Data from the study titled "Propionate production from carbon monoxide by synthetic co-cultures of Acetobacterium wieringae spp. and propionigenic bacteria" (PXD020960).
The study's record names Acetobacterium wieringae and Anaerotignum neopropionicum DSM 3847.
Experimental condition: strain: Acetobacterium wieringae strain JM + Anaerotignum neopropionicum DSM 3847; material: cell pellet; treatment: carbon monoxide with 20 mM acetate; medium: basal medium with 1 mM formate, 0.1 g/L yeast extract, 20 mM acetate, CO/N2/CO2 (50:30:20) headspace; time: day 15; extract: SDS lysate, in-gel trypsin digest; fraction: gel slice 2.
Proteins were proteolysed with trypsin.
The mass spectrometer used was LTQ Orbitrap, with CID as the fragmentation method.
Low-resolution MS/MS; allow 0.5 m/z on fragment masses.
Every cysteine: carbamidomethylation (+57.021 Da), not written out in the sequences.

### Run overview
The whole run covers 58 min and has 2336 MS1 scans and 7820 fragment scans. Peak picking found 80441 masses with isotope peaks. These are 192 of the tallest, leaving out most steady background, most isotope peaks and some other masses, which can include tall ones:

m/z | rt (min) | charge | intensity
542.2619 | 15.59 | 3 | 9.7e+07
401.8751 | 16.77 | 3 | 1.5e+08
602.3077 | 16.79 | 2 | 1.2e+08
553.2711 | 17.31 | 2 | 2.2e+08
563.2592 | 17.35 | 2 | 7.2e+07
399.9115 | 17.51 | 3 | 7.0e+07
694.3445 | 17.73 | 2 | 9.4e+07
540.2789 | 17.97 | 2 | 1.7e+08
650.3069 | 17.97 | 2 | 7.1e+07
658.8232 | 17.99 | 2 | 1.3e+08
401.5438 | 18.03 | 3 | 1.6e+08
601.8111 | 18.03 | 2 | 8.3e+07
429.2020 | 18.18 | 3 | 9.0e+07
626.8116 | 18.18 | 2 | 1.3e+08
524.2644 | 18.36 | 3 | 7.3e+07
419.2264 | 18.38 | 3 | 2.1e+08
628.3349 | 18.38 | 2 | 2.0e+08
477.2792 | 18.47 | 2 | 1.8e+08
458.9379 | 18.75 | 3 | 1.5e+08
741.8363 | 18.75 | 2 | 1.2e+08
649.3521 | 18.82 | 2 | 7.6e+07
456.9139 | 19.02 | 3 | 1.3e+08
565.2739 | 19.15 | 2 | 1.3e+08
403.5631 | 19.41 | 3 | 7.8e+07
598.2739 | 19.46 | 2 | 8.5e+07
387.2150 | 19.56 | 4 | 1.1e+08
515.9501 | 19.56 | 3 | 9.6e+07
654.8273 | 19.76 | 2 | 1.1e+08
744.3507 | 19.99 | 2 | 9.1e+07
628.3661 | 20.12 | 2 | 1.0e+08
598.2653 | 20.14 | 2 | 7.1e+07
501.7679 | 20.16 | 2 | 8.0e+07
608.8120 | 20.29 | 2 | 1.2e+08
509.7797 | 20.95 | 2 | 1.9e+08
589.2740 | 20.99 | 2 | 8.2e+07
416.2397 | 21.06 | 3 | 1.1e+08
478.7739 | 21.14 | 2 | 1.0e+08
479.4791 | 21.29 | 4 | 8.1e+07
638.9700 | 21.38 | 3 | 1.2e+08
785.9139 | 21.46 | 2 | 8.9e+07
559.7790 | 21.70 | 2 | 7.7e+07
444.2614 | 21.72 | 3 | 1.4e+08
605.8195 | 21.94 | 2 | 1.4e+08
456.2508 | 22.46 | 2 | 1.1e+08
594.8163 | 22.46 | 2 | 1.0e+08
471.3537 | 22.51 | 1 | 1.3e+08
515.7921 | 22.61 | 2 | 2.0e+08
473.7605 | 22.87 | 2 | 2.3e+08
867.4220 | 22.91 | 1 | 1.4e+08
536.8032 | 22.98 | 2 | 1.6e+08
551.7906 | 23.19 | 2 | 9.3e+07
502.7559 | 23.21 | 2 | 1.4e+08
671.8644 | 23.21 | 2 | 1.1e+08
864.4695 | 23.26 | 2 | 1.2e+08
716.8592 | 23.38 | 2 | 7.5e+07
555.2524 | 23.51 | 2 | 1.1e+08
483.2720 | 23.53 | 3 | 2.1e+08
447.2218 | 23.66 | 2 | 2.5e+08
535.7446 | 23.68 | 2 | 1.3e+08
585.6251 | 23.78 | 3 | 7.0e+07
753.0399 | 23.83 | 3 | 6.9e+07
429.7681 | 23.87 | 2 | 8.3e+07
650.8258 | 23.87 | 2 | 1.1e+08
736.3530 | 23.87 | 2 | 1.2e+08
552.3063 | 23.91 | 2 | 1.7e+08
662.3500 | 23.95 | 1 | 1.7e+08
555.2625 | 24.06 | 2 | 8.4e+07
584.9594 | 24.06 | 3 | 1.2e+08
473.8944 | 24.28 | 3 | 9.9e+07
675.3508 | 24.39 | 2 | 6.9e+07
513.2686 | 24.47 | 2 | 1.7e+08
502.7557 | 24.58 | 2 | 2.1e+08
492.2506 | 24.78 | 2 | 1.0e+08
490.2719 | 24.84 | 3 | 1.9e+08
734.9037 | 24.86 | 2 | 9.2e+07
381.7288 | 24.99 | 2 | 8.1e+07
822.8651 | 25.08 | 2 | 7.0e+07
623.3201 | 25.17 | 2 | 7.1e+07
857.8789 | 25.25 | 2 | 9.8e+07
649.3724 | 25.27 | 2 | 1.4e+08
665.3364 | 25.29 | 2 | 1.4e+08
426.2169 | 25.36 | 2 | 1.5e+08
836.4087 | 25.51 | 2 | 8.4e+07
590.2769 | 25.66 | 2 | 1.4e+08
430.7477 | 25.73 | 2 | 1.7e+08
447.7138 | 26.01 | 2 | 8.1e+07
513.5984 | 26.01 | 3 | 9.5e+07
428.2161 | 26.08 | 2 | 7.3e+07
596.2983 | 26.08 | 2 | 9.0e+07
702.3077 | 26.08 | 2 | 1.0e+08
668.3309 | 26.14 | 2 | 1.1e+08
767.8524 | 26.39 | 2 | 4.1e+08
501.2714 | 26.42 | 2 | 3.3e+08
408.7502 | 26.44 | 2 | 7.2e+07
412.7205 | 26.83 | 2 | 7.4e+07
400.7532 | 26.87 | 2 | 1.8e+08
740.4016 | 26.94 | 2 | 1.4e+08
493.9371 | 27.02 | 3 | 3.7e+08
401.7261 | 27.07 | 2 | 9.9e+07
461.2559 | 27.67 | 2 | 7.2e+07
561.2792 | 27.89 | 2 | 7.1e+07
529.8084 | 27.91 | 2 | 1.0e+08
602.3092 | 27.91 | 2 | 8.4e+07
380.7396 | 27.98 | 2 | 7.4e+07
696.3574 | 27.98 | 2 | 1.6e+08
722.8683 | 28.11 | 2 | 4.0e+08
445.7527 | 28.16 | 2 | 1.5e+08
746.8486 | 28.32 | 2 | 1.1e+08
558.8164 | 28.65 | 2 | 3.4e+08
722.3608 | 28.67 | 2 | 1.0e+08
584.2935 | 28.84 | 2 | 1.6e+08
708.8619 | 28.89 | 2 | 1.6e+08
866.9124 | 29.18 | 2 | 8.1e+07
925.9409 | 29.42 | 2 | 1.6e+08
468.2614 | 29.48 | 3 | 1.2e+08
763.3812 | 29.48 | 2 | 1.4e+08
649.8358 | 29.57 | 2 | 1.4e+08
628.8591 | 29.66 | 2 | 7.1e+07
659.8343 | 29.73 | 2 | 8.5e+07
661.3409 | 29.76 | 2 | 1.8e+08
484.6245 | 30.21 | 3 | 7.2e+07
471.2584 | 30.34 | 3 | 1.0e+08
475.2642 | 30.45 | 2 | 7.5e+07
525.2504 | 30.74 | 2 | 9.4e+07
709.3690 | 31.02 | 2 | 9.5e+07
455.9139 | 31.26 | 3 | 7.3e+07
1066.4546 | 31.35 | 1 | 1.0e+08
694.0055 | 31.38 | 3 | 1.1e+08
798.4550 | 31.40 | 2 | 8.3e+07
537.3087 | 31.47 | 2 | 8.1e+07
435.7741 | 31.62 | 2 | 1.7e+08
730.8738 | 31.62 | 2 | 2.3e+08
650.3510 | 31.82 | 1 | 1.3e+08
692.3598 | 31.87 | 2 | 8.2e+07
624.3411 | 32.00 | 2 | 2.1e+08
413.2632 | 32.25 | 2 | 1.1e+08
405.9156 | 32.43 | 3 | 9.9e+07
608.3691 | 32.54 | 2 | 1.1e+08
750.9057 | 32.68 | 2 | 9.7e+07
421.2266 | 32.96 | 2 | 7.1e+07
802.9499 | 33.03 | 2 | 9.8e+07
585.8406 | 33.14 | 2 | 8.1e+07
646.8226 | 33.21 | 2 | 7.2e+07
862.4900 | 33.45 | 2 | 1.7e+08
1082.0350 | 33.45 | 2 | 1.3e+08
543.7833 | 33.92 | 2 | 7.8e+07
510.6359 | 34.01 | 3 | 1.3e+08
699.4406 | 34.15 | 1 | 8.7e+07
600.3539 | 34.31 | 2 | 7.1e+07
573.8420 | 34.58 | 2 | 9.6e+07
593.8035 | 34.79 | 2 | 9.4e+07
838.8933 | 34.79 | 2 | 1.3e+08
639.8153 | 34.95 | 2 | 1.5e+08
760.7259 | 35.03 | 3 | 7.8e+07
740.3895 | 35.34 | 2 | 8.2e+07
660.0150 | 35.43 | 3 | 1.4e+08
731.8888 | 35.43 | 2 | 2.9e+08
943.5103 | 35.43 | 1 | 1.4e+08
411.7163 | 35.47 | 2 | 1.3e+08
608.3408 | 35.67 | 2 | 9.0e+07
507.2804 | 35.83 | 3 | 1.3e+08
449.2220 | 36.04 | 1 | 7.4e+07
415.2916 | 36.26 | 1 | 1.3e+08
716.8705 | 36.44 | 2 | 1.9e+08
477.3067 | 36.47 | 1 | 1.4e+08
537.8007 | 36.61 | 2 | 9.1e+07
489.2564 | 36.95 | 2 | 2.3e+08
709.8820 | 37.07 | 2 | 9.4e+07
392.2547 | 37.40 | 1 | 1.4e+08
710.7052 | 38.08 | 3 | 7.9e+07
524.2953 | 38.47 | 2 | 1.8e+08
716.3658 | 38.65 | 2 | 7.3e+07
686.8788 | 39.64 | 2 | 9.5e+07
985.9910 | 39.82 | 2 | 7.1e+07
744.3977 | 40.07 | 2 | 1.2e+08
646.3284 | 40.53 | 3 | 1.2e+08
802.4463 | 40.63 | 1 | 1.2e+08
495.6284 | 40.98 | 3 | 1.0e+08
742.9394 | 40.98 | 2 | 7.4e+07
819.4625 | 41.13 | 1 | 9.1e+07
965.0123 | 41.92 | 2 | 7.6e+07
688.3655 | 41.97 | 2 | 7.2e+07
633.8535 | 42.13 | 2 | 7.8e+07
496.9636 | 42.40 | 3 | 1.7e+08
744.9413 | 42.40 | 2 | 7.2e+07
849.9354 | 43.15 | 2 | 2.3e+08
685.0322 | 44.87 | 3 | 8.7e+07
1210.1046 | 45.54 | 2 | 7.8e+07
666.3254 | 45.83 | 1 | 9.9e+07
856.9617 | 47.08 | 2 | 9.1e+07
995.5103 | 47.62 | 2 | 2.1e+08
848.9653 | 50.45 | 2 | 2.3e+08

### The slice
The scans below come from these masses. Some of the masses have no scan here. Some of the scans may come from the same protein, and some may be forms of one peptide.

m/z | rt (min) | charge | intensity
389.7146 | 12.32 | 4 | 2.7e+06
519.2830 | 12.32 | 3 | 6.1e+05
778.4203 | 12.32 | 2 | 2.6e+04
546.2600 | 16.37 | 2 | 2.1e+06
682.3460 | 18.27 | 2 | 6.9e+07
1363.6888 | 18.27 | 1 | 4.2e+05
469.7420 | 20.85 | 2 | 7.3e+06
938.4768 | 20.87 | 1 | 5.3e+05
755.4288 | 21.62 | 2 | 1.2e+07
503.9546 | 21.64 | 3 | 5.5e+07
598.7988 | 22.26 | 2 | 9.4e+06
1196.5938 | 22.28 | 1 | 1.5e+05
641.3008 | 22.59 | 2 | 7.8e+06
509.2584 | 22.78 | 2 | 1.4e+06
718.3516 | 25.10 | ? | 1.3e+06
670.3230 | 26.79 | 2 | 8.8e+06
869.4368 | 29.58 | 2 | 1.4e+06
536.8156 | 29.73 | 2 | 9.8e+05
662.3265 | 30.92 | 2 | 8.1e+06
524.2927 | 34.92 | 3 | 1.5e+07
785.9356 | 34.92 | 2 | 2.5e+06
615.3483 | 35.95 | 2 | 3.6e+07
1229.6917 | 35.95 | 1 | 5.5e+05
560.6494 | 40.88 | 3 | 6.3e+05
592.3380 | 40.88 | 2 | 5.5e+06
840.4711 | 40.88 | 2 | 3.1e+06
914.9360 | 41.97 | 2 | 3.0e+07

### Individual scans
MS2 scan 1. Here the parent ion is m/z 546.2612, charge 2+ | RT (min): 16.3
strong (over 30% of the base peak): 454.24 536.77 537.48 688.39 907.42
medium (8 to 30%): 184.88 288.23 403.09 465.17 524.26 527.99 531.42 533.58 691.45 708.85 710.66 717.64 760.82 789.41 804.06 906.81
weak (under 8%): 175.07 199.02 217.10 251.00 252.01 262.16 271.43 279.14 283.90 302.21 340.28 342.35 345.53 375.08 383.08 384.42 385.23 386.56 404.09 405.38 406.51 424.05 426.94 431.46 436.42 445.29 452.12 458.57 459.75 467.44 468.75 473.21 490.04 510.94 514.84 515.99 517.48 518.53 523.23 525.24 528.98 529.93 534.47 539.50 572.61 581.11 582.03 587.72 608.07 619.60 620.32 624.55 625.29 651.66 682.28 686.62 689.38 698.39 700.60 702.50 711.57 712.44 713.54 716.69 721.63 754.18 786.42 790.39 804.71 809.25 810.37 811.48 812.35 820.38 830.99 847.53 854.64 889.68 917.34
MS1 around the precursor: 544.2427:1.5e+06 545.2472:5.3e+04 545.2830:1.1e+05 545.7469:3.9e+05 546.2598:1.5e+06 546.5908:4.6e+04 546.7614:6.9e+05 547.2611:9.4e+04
Best match: AISECQDLR
Confidence in the match: very strong
Assignments: 175.07 (y1), 288.23 (y2), 403.09 (y3), 531.42 (y4), 691.45 (y5), 820.38 (y6), 907.42 (y7), 454.24 (y7++), 184.88 (b2), 917.34 (b8), 786.42 (b7-H2O), 536.77 (prec-H2O++), 404.09 (y3 iso1)

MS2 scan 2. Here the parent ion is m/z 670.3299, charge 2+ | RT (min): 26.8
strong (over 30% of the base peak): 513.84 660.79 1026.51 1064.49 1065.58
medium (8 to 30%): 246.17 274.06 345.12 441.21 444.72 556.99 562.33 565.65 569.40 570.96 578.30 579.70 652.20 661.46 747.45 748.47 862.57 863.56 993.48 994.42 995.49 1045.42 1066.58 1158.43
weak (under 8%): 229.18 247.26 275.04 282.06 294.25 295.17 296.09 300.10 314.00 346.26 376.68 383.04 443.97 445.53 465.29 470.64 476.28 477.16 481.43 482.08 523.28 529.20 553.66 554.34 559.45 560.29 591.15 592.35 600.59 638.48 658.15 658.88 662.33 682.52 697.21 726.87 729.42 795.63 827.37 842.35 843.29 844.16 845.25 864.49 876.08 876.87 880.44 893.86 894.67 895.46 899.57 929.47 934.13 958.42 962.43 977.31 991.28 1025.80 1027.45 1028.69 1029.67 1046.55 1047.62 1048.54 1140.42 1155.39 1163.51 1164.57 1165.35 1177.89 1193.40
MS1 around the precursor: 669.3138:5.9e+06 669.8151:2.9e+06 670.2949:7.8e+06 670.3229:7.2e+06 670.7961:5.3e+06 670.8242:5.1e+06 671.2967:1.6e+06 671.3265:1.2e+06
Best match: ALEPSCQIM[+15.9949]FK
Confidence in the match: strong
Assignments: 294.25 (y2), 441.21 (y3), 554.34 (y4), 842.35 (y6), 929.47 (y7), 465.29 (y7++), 1026.51 (y8), 513.84 (y8++), 1155.39 (y9), 578.30 (y9++), 569.40 (y9-H2O++), 661.46 (prec-H2O++), 1027.45 (y8 iso1)

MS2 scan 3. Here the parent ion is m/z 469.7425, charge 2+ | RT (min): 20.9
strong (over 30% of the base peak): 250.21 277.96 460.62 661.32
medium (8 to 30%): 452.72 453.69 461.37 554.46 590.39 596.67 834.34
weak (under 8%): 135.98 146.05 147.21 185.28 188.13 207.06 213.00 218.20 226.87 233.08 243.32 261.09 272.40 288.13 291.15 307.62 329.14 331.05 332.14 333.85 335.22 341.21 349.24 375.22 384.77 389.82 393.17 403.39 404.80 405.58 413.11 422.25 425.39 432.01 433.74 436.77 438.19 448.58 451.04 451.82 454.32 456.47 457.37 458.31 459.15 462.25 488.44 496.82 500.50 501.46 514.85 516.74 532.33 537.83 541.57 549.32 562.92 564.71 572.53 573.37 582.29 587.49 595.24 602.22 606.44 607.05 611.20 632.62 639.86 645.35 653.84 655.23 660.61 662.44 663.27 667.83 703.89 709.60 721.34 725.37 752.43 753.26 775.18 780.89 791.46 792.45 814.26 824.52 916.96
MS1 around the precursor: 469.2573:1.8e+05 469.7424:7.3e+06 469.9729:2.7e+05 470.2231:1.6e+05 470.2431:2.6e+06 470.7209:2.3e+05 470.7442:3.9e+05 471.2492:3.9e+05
Best match: NYAQIMAK
Confidence in the match: very strong
Assignments: 218.20 (y2), 661.32 (y6), 824.52 (y7), 792.45 (b7), 250.21 (a2), 590.39 (y5 or b5), 460.62 (prec-H2O++), 662.44 (y6 iso1)

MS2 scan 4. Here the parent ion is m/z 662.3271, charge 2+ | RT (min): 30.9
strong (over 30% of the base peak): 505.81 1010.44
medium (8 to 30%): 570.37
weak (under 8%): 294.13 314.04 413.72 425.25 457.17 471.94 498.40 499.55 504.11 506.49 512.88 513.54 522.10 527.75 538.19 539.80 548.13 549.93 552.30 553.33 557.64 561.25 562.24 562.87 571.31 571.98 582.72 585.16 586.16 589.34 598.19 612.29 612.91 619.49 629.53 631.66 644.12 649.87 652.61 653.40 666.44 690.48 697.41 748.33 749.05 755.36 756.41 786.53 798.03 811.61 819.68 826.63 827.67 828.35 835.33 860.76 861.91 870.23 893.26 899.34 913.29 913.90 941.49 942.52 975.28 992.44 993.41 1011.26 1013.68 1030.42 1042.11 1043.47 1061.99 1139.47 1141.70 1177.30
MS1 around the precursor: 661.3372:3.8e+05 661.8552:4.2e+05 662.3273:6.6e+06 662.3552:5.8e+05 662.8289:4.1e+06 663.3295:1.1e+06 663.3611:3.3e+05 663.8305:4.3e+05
Compared with scan 2, the neutral mass is about 16.01 Da lighter. The peaks in common include that scan's y2. Moved by the same mass, divided by the ion's charge: scan 2's y3 to 425.25, y4 to 538.19, y7++ to 457.17, y8 to 1010.44, y8++ to 505.81.
Best match: ALEPSCQIMFK
Confidence in the match: very strong
Assignments: 294.13 (y2), 425.25 (y3), 538.19 (y4), 457.17 (y7++), 1010.44 (y8), 505.81 (y8++), 1139.47 (y9), 570.37 (y9++), 314.04 (b3), 899.34 (b8), 1030.42 (b9), 1011.26 (y8 iso1)

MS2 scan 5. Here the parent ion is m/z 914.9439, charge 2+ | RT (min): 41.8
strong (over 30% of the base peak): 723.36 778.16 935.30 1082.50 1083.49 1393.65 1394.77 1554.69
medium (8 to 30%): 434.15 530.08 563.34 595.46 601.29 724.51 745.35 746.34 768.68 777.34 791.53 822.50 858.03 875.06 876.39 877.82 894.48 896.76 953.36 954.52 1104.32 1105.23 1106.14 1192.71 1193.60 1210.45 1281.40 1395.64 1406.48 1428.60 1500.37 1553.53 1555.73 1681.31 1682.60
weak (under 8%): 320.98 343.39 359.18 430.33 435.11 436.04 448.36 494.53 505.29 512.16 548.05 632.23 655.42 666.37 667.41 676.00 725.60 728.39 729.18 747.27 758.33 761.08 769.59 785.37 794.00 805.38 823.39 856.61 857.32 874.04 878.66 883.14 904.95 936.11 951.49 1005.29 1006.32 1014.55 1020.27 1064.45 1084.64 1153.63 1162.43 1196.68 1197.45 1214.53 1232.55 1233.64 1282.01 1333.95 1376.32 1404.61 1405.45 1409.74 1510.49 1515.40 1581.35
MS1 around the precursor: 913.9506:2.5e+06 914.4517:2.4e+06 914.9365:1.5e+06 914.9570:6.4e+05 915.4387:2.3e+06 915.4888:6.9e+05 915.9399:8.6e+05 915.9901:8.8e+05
Best match: ELASFAQFGSDLDEATK
Confidence in the match: strong
Assignments: 563.34 (y5), 791.53 (y7), 935.30 (y9), 1082.50 (y10), 1210.45 (y11), 1281.40 (y12), 1428.60 (y13), 758.33 (y14++), 794.00 (y15++), 548.05 (b5), 894.48 (b8), 951.49 (b9), 1510.49 (b14), 1682.60 (b16), 1064.45 (y10-H2O), 530.08 (b5-H2O), 601.29 (b6-H2O), 876.39 (b8-H2O), 1020.27 (b10-H2O), 936.11 (y9 iso1), 1083.49 (y10 iso1)

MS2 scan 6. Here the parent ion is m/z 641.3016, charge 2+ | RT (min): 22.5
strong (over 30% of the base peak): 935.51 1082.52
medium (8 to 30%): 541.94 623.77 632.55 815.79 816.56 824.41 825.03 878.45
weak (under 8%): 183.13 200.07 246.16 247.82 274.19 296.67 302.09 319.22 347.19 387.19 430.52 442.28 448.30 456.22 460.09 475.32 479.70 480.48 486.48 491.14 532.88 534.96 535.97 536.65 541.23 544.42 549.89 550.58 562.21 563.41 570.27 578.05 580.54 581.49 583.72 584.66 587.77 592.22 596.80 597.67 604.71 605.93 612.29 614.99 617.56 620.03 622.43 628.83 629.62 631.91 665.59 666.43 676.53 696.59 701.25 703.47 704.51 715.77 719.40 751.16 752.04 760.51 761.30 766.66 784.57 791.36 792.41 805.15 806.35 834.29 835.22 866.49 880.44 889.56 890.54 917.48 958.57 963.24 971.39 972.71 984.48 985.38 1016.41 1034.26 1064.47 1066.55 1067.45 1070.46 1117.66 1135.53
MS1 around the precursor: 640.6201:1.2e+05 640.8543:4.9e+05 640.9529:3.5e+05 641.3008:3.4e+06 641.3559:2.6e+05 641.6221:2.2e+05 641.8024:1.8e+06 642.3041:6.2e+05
Compared with scan 5, the neutral mass is about 547.28 Da lighter. The peaks in common include scan 5's y5, y7, y9 and y10. Shifted by that mass: that scan's b8 to 347.19 (b3 here), b16 to 1135.53 (b11 here).
Best match: AQFGSDLDEATK
Confidence in the match: very strong
Assignments: 448.30 (y4), 563.41 (y5), 791.36 (y7), 878.45 (y8), 935.51 (y9), 1082.52 (y10), 541.94 (y10++), 605.93 (y11++), 200.07 (b2), 347.19 (b3), 719.40 (b7), 834.29 (b8), 1135.53 (b11), 917.48 (y9-H2O), 1064.47 (y10-H2O), 183.13 (b2-NH3), 632.55 (prec-H2O++), 792.41 (y7 iso1), 835.22 (b8 iso1)

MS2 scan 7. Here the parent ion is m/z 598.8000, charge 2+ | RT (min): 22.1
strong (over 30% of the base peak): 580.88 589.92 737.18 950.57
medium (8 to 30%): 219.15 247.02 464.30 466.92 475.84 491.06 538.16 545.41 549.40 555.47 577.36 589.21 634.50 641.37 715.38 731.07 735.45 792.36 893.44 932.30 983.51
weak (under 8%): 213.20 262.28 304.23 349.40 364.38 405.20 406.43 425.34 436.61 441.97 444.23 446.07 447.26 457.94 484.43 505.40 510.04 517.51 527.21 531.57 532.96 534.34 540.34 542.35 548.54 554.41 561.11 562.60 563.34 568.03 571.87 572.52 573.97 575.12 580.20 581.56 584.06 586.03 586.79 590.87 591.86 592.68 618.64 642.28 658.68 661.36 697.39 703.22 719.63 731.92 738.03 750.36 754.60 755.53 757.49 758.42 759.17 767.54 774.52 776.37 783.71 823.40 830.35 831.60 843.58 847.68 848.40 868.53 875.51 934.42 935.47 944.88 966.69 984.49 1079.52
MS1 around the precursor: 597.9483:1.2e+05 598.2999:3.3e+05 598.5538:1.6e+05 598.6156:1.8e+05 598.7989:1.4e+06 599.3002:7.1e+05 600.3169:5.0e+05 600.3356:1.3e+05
Best match: VFGTGTGLDSSR
Confidence in the match: very strong
Assignments: 262.28 (y2), 349.40 (y3), 464.30 (y4), 577.36 (y5), 634.50 (y6), 735.45 (y7), 792.36 (y8), 893.44 (y9), 950.57 (y10), 475.84 (y10++), 549.40 (y11++), 247.02 (b2), 304.23 (b3), 405.20 (b4), 563.34 (b6), 848.40 (b9), 774.52 (y8-H2O), 875.51 (y9-H2O), 466.92 (y10-H2O++), 444.23 (b5-H2O), 545.41 (b6-H2O), 715.38 (b8-H2O), 219.15 (a2), 589.92 (prec-H2O++)

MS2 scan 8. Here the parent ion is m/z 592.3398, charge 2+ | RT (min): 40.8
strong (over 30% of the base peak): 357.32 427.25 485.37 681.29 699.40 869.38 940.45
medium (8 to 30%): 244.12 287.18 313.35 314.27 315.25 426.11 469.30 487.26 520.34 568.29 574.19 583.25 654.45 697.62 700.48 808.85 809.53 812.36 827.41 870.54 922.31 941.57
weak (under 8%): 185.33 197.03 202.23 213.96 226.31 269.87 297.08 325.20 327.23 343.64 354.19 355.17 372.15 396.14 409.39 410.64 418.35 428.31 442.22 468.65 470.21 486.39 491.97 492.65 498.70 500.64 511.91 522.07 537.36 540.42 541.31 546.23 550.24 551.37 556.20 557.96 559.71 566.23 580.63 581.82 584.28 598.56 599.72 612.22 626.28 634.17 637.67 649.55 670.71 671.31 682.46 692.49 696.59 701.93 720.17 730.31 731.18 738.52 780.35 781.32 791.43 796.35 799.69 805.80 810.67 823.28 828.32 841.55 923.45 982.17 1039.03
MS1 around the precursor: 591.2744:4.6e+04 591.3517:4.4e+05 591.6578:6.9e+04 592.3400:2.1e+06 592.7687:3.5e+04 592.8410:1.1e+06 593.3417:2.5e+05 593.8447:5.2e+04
Best match: SGGLGDVLGALPK
Confidence in the match: very strong
Assignments: 244.12 (y2), 357.32 (y3), 485.37 (y5), 697.62 (y7), 812.36 (y8), 869.38 (y9), 520.34 (y11++), 202.23 (b3), 315.25 (b4), 372.15 (b5), 487.26 (b6), 699.40 (b8), 827.41 (b10), 940.45 (b11), 297.08 (b4-H2O), 354.19 (b5-H2O), 469.30 (b6-H2O), 568.29 (b7-H2O), 681.29 (b8-H2O), 738.52 (b9-H2O), 809.53 (b10-H2O), 287.18 (a4), 583.25 (prec-H2O++), 470.21 (b6-H2O iso1), 486.39 (y5 iso1), 682.46 (b8-H2O iso1), 700.48 (b8 iso1), 810.67 (b10-H2O iso1), 828.32 (b10 iso1), 870.54 (y9 iso1), 941.57 (b11 iso1)

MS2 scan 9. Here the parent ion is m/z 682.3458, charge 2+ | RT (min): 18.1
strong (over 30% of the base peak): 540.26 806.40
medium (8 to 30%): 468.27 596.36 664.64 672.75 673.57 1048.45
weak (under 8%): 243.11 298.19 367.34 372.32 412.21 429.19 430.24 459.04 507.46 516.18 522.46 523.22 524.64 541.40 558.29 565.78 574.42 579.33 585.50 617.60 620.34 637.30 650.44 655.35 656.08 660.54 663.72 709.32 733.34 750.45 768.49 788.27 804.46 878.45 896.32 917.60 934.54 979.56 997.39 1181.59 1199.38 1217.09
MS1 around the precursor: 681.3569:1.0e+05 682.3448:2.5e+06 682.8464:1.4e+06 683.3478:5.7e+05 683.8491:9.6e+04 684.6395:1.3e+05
Best match: ESVNQPIQTGYK
Confidence in the match: very strong
Assignments: 367.34 (y3), 468.27 (y4), 596.36 (y5), 806.40 (y7), 934.54 (y8), 1048.45 (y9), 574.42 (y10++), 558.29 (b5), 655.35 (b6), 917.60 (y8-NH3), 298.19 (b3-H2O), 412.21 (b4-H2O), 540.26 (b5-H2O), 637.30 (b6-H2O), 750.45 (b7-H2O), 878.45 (b8-H2O), 979.56 (b9-H2O)

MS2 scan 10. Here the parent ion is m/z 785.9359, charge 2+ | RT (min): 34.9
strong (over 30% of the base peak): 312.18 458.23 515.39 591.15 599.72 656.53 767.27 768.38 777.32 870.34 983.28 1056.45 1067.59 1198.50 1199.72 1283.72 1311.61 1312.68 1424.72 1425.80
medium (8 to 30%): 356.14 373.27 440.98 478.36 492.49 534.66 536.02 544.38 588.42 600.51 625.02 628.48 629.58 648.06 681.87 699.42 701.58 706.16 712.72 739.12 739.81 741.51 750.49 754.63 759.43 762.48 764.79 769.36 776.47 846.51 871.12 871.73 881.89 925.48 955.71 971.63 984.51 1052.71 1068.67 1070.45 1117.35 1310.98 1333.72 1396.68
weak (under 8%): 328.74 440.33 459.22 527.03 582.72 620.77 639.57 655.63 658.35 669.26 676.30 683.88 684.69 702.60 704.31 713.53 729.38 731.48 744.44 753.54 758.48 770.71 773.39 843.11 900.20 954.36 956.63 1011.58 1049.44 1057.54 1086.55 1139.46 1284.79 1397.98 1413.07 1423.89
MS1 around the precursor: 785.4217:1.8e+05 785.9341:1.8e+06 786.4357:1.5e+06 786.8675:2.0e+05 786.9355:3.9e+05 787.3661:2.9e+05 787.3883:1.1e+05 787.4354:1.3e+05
Best match: MNLRPEEISQIIK
Confidence in the match: very strong
Assignments: 373.27 (y3), 588.42 (y5), 701.58 (y6), 1056.45 (y9), 515.39 (b4), 870.34 (b7), 983.28 (b8), 1070.45 (b9), 1198.50 (b10), 599.72 (b10++), 1311.61 (b11), 656.53 (b11++), 1424.72 (b12), 356.14 (y3-NH3), 702.60 (y6 iso1), 1057.54 (y9 iso1), 1312.68 (b11 iso1), 1425.80 (b12 iso1)

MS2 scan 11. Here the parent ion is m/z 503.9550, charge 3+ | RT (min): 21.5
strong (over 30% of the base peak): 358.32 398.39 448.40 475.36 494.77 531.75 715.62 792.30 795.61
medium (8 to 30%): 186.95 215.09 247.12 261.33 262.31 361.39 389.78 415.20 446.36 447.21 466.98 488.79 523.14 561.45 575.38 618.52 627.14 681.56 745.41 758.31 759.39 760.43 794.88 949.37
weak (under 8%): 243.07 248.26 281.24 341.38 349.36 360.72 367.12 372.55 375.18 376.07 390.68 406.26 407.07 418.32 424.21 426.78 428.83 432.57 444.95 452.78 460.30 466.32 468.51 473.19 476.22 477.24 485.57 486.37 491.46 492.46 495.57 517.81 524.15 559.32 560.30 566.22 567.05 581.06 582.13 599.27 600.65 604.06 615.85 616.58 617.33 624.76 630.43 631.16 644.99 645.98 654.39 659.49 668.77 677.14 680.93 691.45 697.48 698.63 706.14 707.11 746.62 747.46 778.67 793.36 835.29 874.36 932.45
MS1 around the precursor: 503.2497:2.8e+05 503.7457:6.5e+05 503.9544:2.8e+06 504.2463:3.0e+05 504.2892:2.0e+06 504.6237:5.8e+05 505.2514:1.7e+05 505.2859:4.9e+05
Best match: SGIRPAVNPGISVSR
Confidence in the match: very strong
Assignments: 262.31 (y2), 361.39 (y3), 448.40 (y4), 561.45 (y5), 618.52 (y6), 715.62 (y7), 358.32 (y7++), 415.20 (y8++), 627.14 (y12++), 681.56 (b7), 341.38 (b7++), 795.61 (b8), 398.39 (b8++), 447.21 (b9++), 531.75 (b11++), 575.38 (b12++), 523.14 (b11-H2O++), 475.36 (b10++ or y14+++)

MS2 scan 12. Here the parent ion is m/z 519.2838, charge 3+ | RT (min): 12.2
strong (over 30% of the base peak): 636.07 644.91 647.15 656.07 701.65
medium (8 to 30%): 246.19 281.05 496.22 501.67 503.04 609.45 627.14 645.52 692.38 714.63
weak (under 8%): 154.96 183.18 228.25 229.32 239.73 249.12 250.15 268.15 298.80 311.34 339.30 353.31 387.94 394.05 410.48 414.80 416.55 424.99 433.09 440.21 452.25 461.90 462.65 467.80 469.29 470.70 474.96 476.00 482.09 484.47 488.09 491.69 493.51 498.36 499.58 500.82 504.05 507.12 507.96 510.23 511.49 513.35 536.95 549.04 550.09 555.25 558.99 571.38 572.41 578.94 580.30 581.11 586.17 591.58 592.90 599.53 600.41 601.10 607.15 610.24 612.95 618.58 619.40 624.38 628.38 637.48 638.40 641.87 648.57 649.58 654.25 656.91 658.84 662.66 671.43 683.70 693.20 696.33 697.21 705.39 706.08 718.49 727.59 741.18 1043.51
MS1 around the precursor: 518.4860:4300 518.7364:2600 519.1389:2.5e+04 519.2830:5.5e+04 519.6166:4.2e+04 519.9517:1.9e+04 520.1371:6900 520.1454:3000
Best match: GPIATDHHRPVEVK
Confidence in the match: very strong
Assignments: 246.19 (y2), 571.38 (y5), 501.67 (y8++), 558.99 (y9++), 609.45 (y10++), 644.91 (y11++), 701.65 (y12++), 154.96 (b2), 268.15 (b3), 692.38 (b7), 493.51 (b9++), 591.58 (b11++), 656.07 (b12++), 705.39 (b13++), 636.07 (y11-H2O++), 647.15 (b12-H2O++), 572.41 (y5 iso1)

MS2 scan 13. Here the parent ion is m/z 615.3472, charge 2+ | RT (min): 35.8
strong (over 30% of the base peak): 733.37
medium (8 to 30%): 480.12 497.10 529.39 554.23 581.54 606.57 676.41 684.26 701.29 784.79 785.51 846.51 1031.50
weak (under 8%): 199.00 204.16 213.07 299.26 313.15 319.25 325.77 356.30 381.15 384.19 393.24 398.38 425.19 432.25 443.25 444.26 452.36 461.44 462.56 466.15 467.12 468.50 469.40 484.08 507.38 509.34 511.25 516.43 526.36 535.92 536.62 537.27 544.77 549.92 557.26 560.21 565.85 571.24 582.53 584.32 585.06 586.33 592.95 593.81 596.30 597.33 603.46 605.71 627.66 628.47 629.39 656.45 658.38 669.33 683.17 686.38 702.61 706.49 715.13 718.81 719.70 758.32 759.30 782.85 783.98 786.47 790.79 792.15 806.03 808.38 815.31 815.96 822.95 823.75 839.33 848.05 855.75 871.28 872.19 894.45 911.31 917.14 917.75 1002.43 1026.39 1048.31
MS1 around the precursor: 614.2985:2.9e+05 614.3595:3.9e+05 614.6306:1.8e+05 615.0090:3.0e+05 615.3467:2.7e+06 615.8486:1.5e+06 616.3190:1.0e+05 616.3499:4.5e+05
Best match: VVNALGFPIDGK
Confidence in the match: very strong
Assignments: 204.16 (y2), 319.25 (y3), 529.39 (y5), 676.41 (y6), 733.37 (y7), 846.51 (y8), 1031.50 (y10), 516.43 (y10++), 313.15 (b3), 384.19 (b4), 497.10 (b5), 554.23 (b6), 701.29 (b7), 911.31 (b9), 1026.39 (b10), 480.12 (b5-NH3), 537.27 (b6-NH3), 684.26 (b7-NH3), 469.40 (a5), 606.57 (prec-H2O++)

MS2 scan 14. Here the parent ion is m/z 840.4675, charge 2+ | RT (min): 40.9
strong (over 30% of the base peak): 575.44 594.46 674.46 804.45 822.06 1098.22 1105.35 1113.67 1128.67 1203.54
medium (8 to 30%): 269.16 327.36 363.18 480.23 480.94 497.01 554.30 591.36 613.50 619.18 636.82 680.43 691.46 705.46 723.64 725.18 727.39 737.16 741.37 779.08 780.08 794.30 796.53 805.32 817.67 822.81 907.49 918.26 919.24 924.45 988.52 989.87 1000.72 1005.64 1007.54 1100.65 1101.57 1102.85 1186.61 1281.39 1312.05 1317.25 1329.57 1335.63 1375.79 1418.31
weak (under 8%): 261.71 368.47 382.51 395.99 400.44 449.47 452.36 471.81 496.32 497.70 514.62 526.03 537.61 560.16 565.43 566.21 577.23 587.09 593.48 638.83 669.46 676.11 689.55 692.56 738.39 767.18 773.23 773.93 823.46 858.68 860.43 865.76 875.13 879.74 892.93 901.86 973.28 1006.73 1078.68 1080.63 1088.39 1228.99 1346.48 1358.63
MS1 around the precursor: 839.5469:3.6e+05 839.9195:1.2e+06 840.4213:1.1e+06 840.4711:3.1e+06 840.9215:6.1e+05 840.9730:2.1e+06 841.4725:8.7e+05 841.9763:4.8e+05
Best match: LGLPADIVQVVPDTSR
Confidence in the match: very strong
Assignments: 575.44 (y5), 674.46 (y6), 1000.72 (y9), 1113.67 (y10), 452.36 (b5), 680.43 (b7), 907.49 (b9), 988.52 (b10-H2O), 363.18 (y3 or b4-H2O)

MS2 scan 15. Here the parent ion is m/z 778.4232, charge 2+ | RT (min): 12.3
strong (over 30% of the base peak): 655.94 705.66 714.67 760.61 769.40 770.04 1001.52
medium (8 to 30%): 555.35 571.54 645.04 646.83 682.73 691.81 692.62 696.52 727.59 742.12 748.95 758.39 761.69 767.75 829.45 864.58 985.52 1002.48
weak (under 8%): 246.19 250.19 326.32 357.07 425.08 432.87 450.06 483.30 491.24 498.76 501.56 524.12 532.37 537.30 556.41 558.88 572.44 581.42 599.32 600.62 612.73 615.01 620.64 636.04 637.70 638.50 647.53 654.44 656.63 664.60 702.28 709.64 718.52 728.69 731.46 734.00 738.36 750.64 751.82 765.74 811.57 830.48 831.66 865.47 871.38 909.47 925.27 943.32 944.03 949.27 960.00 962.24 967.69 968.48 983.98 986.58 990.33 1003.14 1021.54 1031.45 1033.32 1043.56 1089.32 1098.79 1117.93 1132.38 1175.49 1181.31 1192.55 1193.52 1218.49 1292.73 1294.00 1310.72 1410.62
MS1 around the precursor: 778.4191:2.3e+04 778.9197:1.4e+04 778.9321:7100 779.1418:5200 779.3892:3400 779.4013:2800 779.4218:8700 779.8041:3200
Same neutral mass as scan 12, at another charge and at about the same time. Recurring here: that scan's b12++, b13++, y2, y5 and y11++.
Best match: GPIATDHHRPVEVK
Confidence in the match: very strong
Assignments: 246.19 (y2), 571.54 (y5), 727.59 (y6), 864.58 (y7), 1001.52 (y8), 645.04 (y11++), 555.35 (b6), 829.45 (b8), 985.52 (b9), 1310.72 (b12), 655.94 (b12++), 705.66 (b13++), 250.19 (b3-H2O), 537.30 (b6-H2O), 811.57 (b8-H2O), 967.69 (b9-H2O), 1292.73 (b12-H2O), 692.62 (y12-H2O++ or b7), 769.40 (prec-H2O++), 556.41 (b6 iso1), 572.44 (y5 iso1), 728.69 (y6 iso1), 830.48 (b8 iso1), 865.47 (y7 iso1), 986.58 (b9 iso1), 1002.48 (y8 iso1)

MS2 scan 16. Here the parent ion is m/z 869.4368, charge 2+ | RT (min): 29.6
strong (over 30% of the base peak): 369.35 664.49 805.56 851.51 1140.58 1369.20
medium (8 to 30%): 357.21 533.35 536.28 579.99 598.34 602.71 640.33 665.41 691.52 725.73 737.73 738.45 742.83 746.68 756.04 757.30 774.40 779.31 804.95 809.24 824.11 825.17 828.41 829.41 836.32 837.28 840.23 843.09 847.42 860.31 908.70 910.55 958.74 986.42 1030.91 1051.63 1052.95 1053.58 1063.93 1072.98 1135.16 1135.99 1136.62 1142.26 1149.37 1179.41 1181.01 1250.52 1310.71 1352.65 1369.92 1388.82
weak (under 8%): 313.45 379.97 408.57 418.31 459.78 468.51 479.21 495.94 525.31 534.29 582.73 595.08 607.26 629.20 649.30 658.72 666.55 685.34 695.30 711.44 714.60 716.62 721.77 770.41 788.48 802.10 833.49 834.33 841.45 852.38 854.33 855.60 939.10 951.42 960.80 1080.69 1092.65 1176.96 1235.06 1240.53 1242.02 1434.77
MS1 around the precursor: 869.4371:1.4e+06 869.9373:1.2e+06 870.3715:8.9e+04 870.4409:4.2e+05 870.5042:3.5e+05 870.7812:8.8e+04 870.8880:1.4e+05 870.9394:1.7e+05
Best match: no reliable match

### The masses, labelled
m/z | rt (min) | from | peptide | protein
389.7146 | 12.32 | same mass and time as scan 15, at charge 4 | GPIATDHHRPVEVK | ATP synthase subunit alpha (A0A1F2PFK5)
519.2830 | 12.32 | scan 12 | GPIATDHHRPVEVK | ATP synthase subunit alpha (A0A1F2PFK5)
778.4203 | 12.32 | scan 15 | GPIATDHHRPVEVK | ATP synthase subunit alpha (A0A1F2PFK5)
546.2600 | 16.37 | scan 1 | AISECQDLR | ldhB
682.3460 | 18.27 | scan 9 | ESVNQPIQTGYK | ATP synthase subunit alpha (A0A1F2PFK5)
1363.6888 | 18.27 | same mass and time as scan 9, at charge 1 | ESVNQPIQTGYK | ATP synthase subunit alpha (A0A1F2PFK5)
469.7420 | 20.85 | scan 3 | NYAQIMAK | ATP synthase subunit alpha (A0A1F2PFK5)
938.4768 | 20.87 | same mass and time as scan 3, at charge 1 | NYAQIMAK | ATP synthase subunit alpha (A0A1F2PFK5)
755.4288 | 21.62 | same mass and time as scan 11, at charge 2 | SGIRPAVNPGISVSR | ATP synthase subunit alpha (A0A1F2PFK5)
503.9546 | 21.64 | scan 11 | SGIRPAVNPGISVSR | ATP synthase subunit alpha (A0A1F2PFK5)
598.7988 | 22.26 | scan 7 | VFGTGTGLDSSR | ldhB
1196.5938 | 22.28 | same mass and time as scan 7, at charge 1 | VFGTGTGLDSSR | ldhB
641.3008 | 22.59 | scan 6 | AQFGSDLDEATK | ATP synthase subunit alpha (A0A1F2PFK5)
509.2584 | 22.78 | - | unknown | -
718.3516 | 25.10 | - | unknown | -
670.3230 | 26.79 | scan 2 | ALEPSCQIM[+15.9949]FK | fructose-bisphosphate aldolase (A0ABY6HDV0)
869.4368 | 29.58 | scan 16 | unknown | -
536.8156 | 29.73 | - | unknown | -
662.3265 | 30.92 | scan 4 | ALEPSCQIMFK | fructose-bisphosphate aldolase (A0ABY6HDV0)
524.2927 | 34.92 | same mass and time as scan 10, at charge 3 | MNLRPEEISQIIK | ATP synthase subunit alpha (A0A1F2PFK5)
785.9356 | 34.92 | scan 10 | MNLRPEEISQIIK | ATP synthase subunit alpha (A0A1F2PFK5)
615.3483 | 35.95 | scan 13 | VVNALGFPIDGK | ATP synthase subunit alpha (A0A1F2PFK5)
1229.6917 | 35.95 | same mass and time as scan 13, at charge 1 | VVNALGFPIDGK | ATP synthase subunit alpha (A0A1F2PFK5)
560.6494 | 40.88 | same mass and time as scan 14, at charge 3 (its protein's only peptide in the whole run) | LGLPADIVQVVPDTSR | proA (rests on one peptide)
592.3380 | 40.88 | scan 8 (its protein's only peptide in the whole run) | SGGLGDVLGALPK | glgA (rests on one peptide)
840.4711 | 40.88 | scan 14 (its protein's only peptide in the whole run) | LGLPADIVQVVPDTSR | proA (rests on one peptide)
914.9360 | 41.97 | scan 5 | ELASFAQFGSDLDEATK | ATP synthase subunit alpha (A0A1F2PFK5)

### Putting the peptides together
- Scans 1 and 7: 2 peptides of L-lactate dehydrogenase (ldhB, A0A136WI16, Anaerotignum neopropionicum). These scans cover residues 41-49 and 140-151 of its 313 residues.
- Scans 3, 5, 6, 9, 10, 11, 12, 13 and 15: 8 peptides of ATP synthase subunit alpha (atpA_2, A0A1F2PFK5, Acetobacterium wieringae). These scans cover residues 1-13, 107-132, 140-151, 349-363, 389-405 and 465-472 of its 502 residues.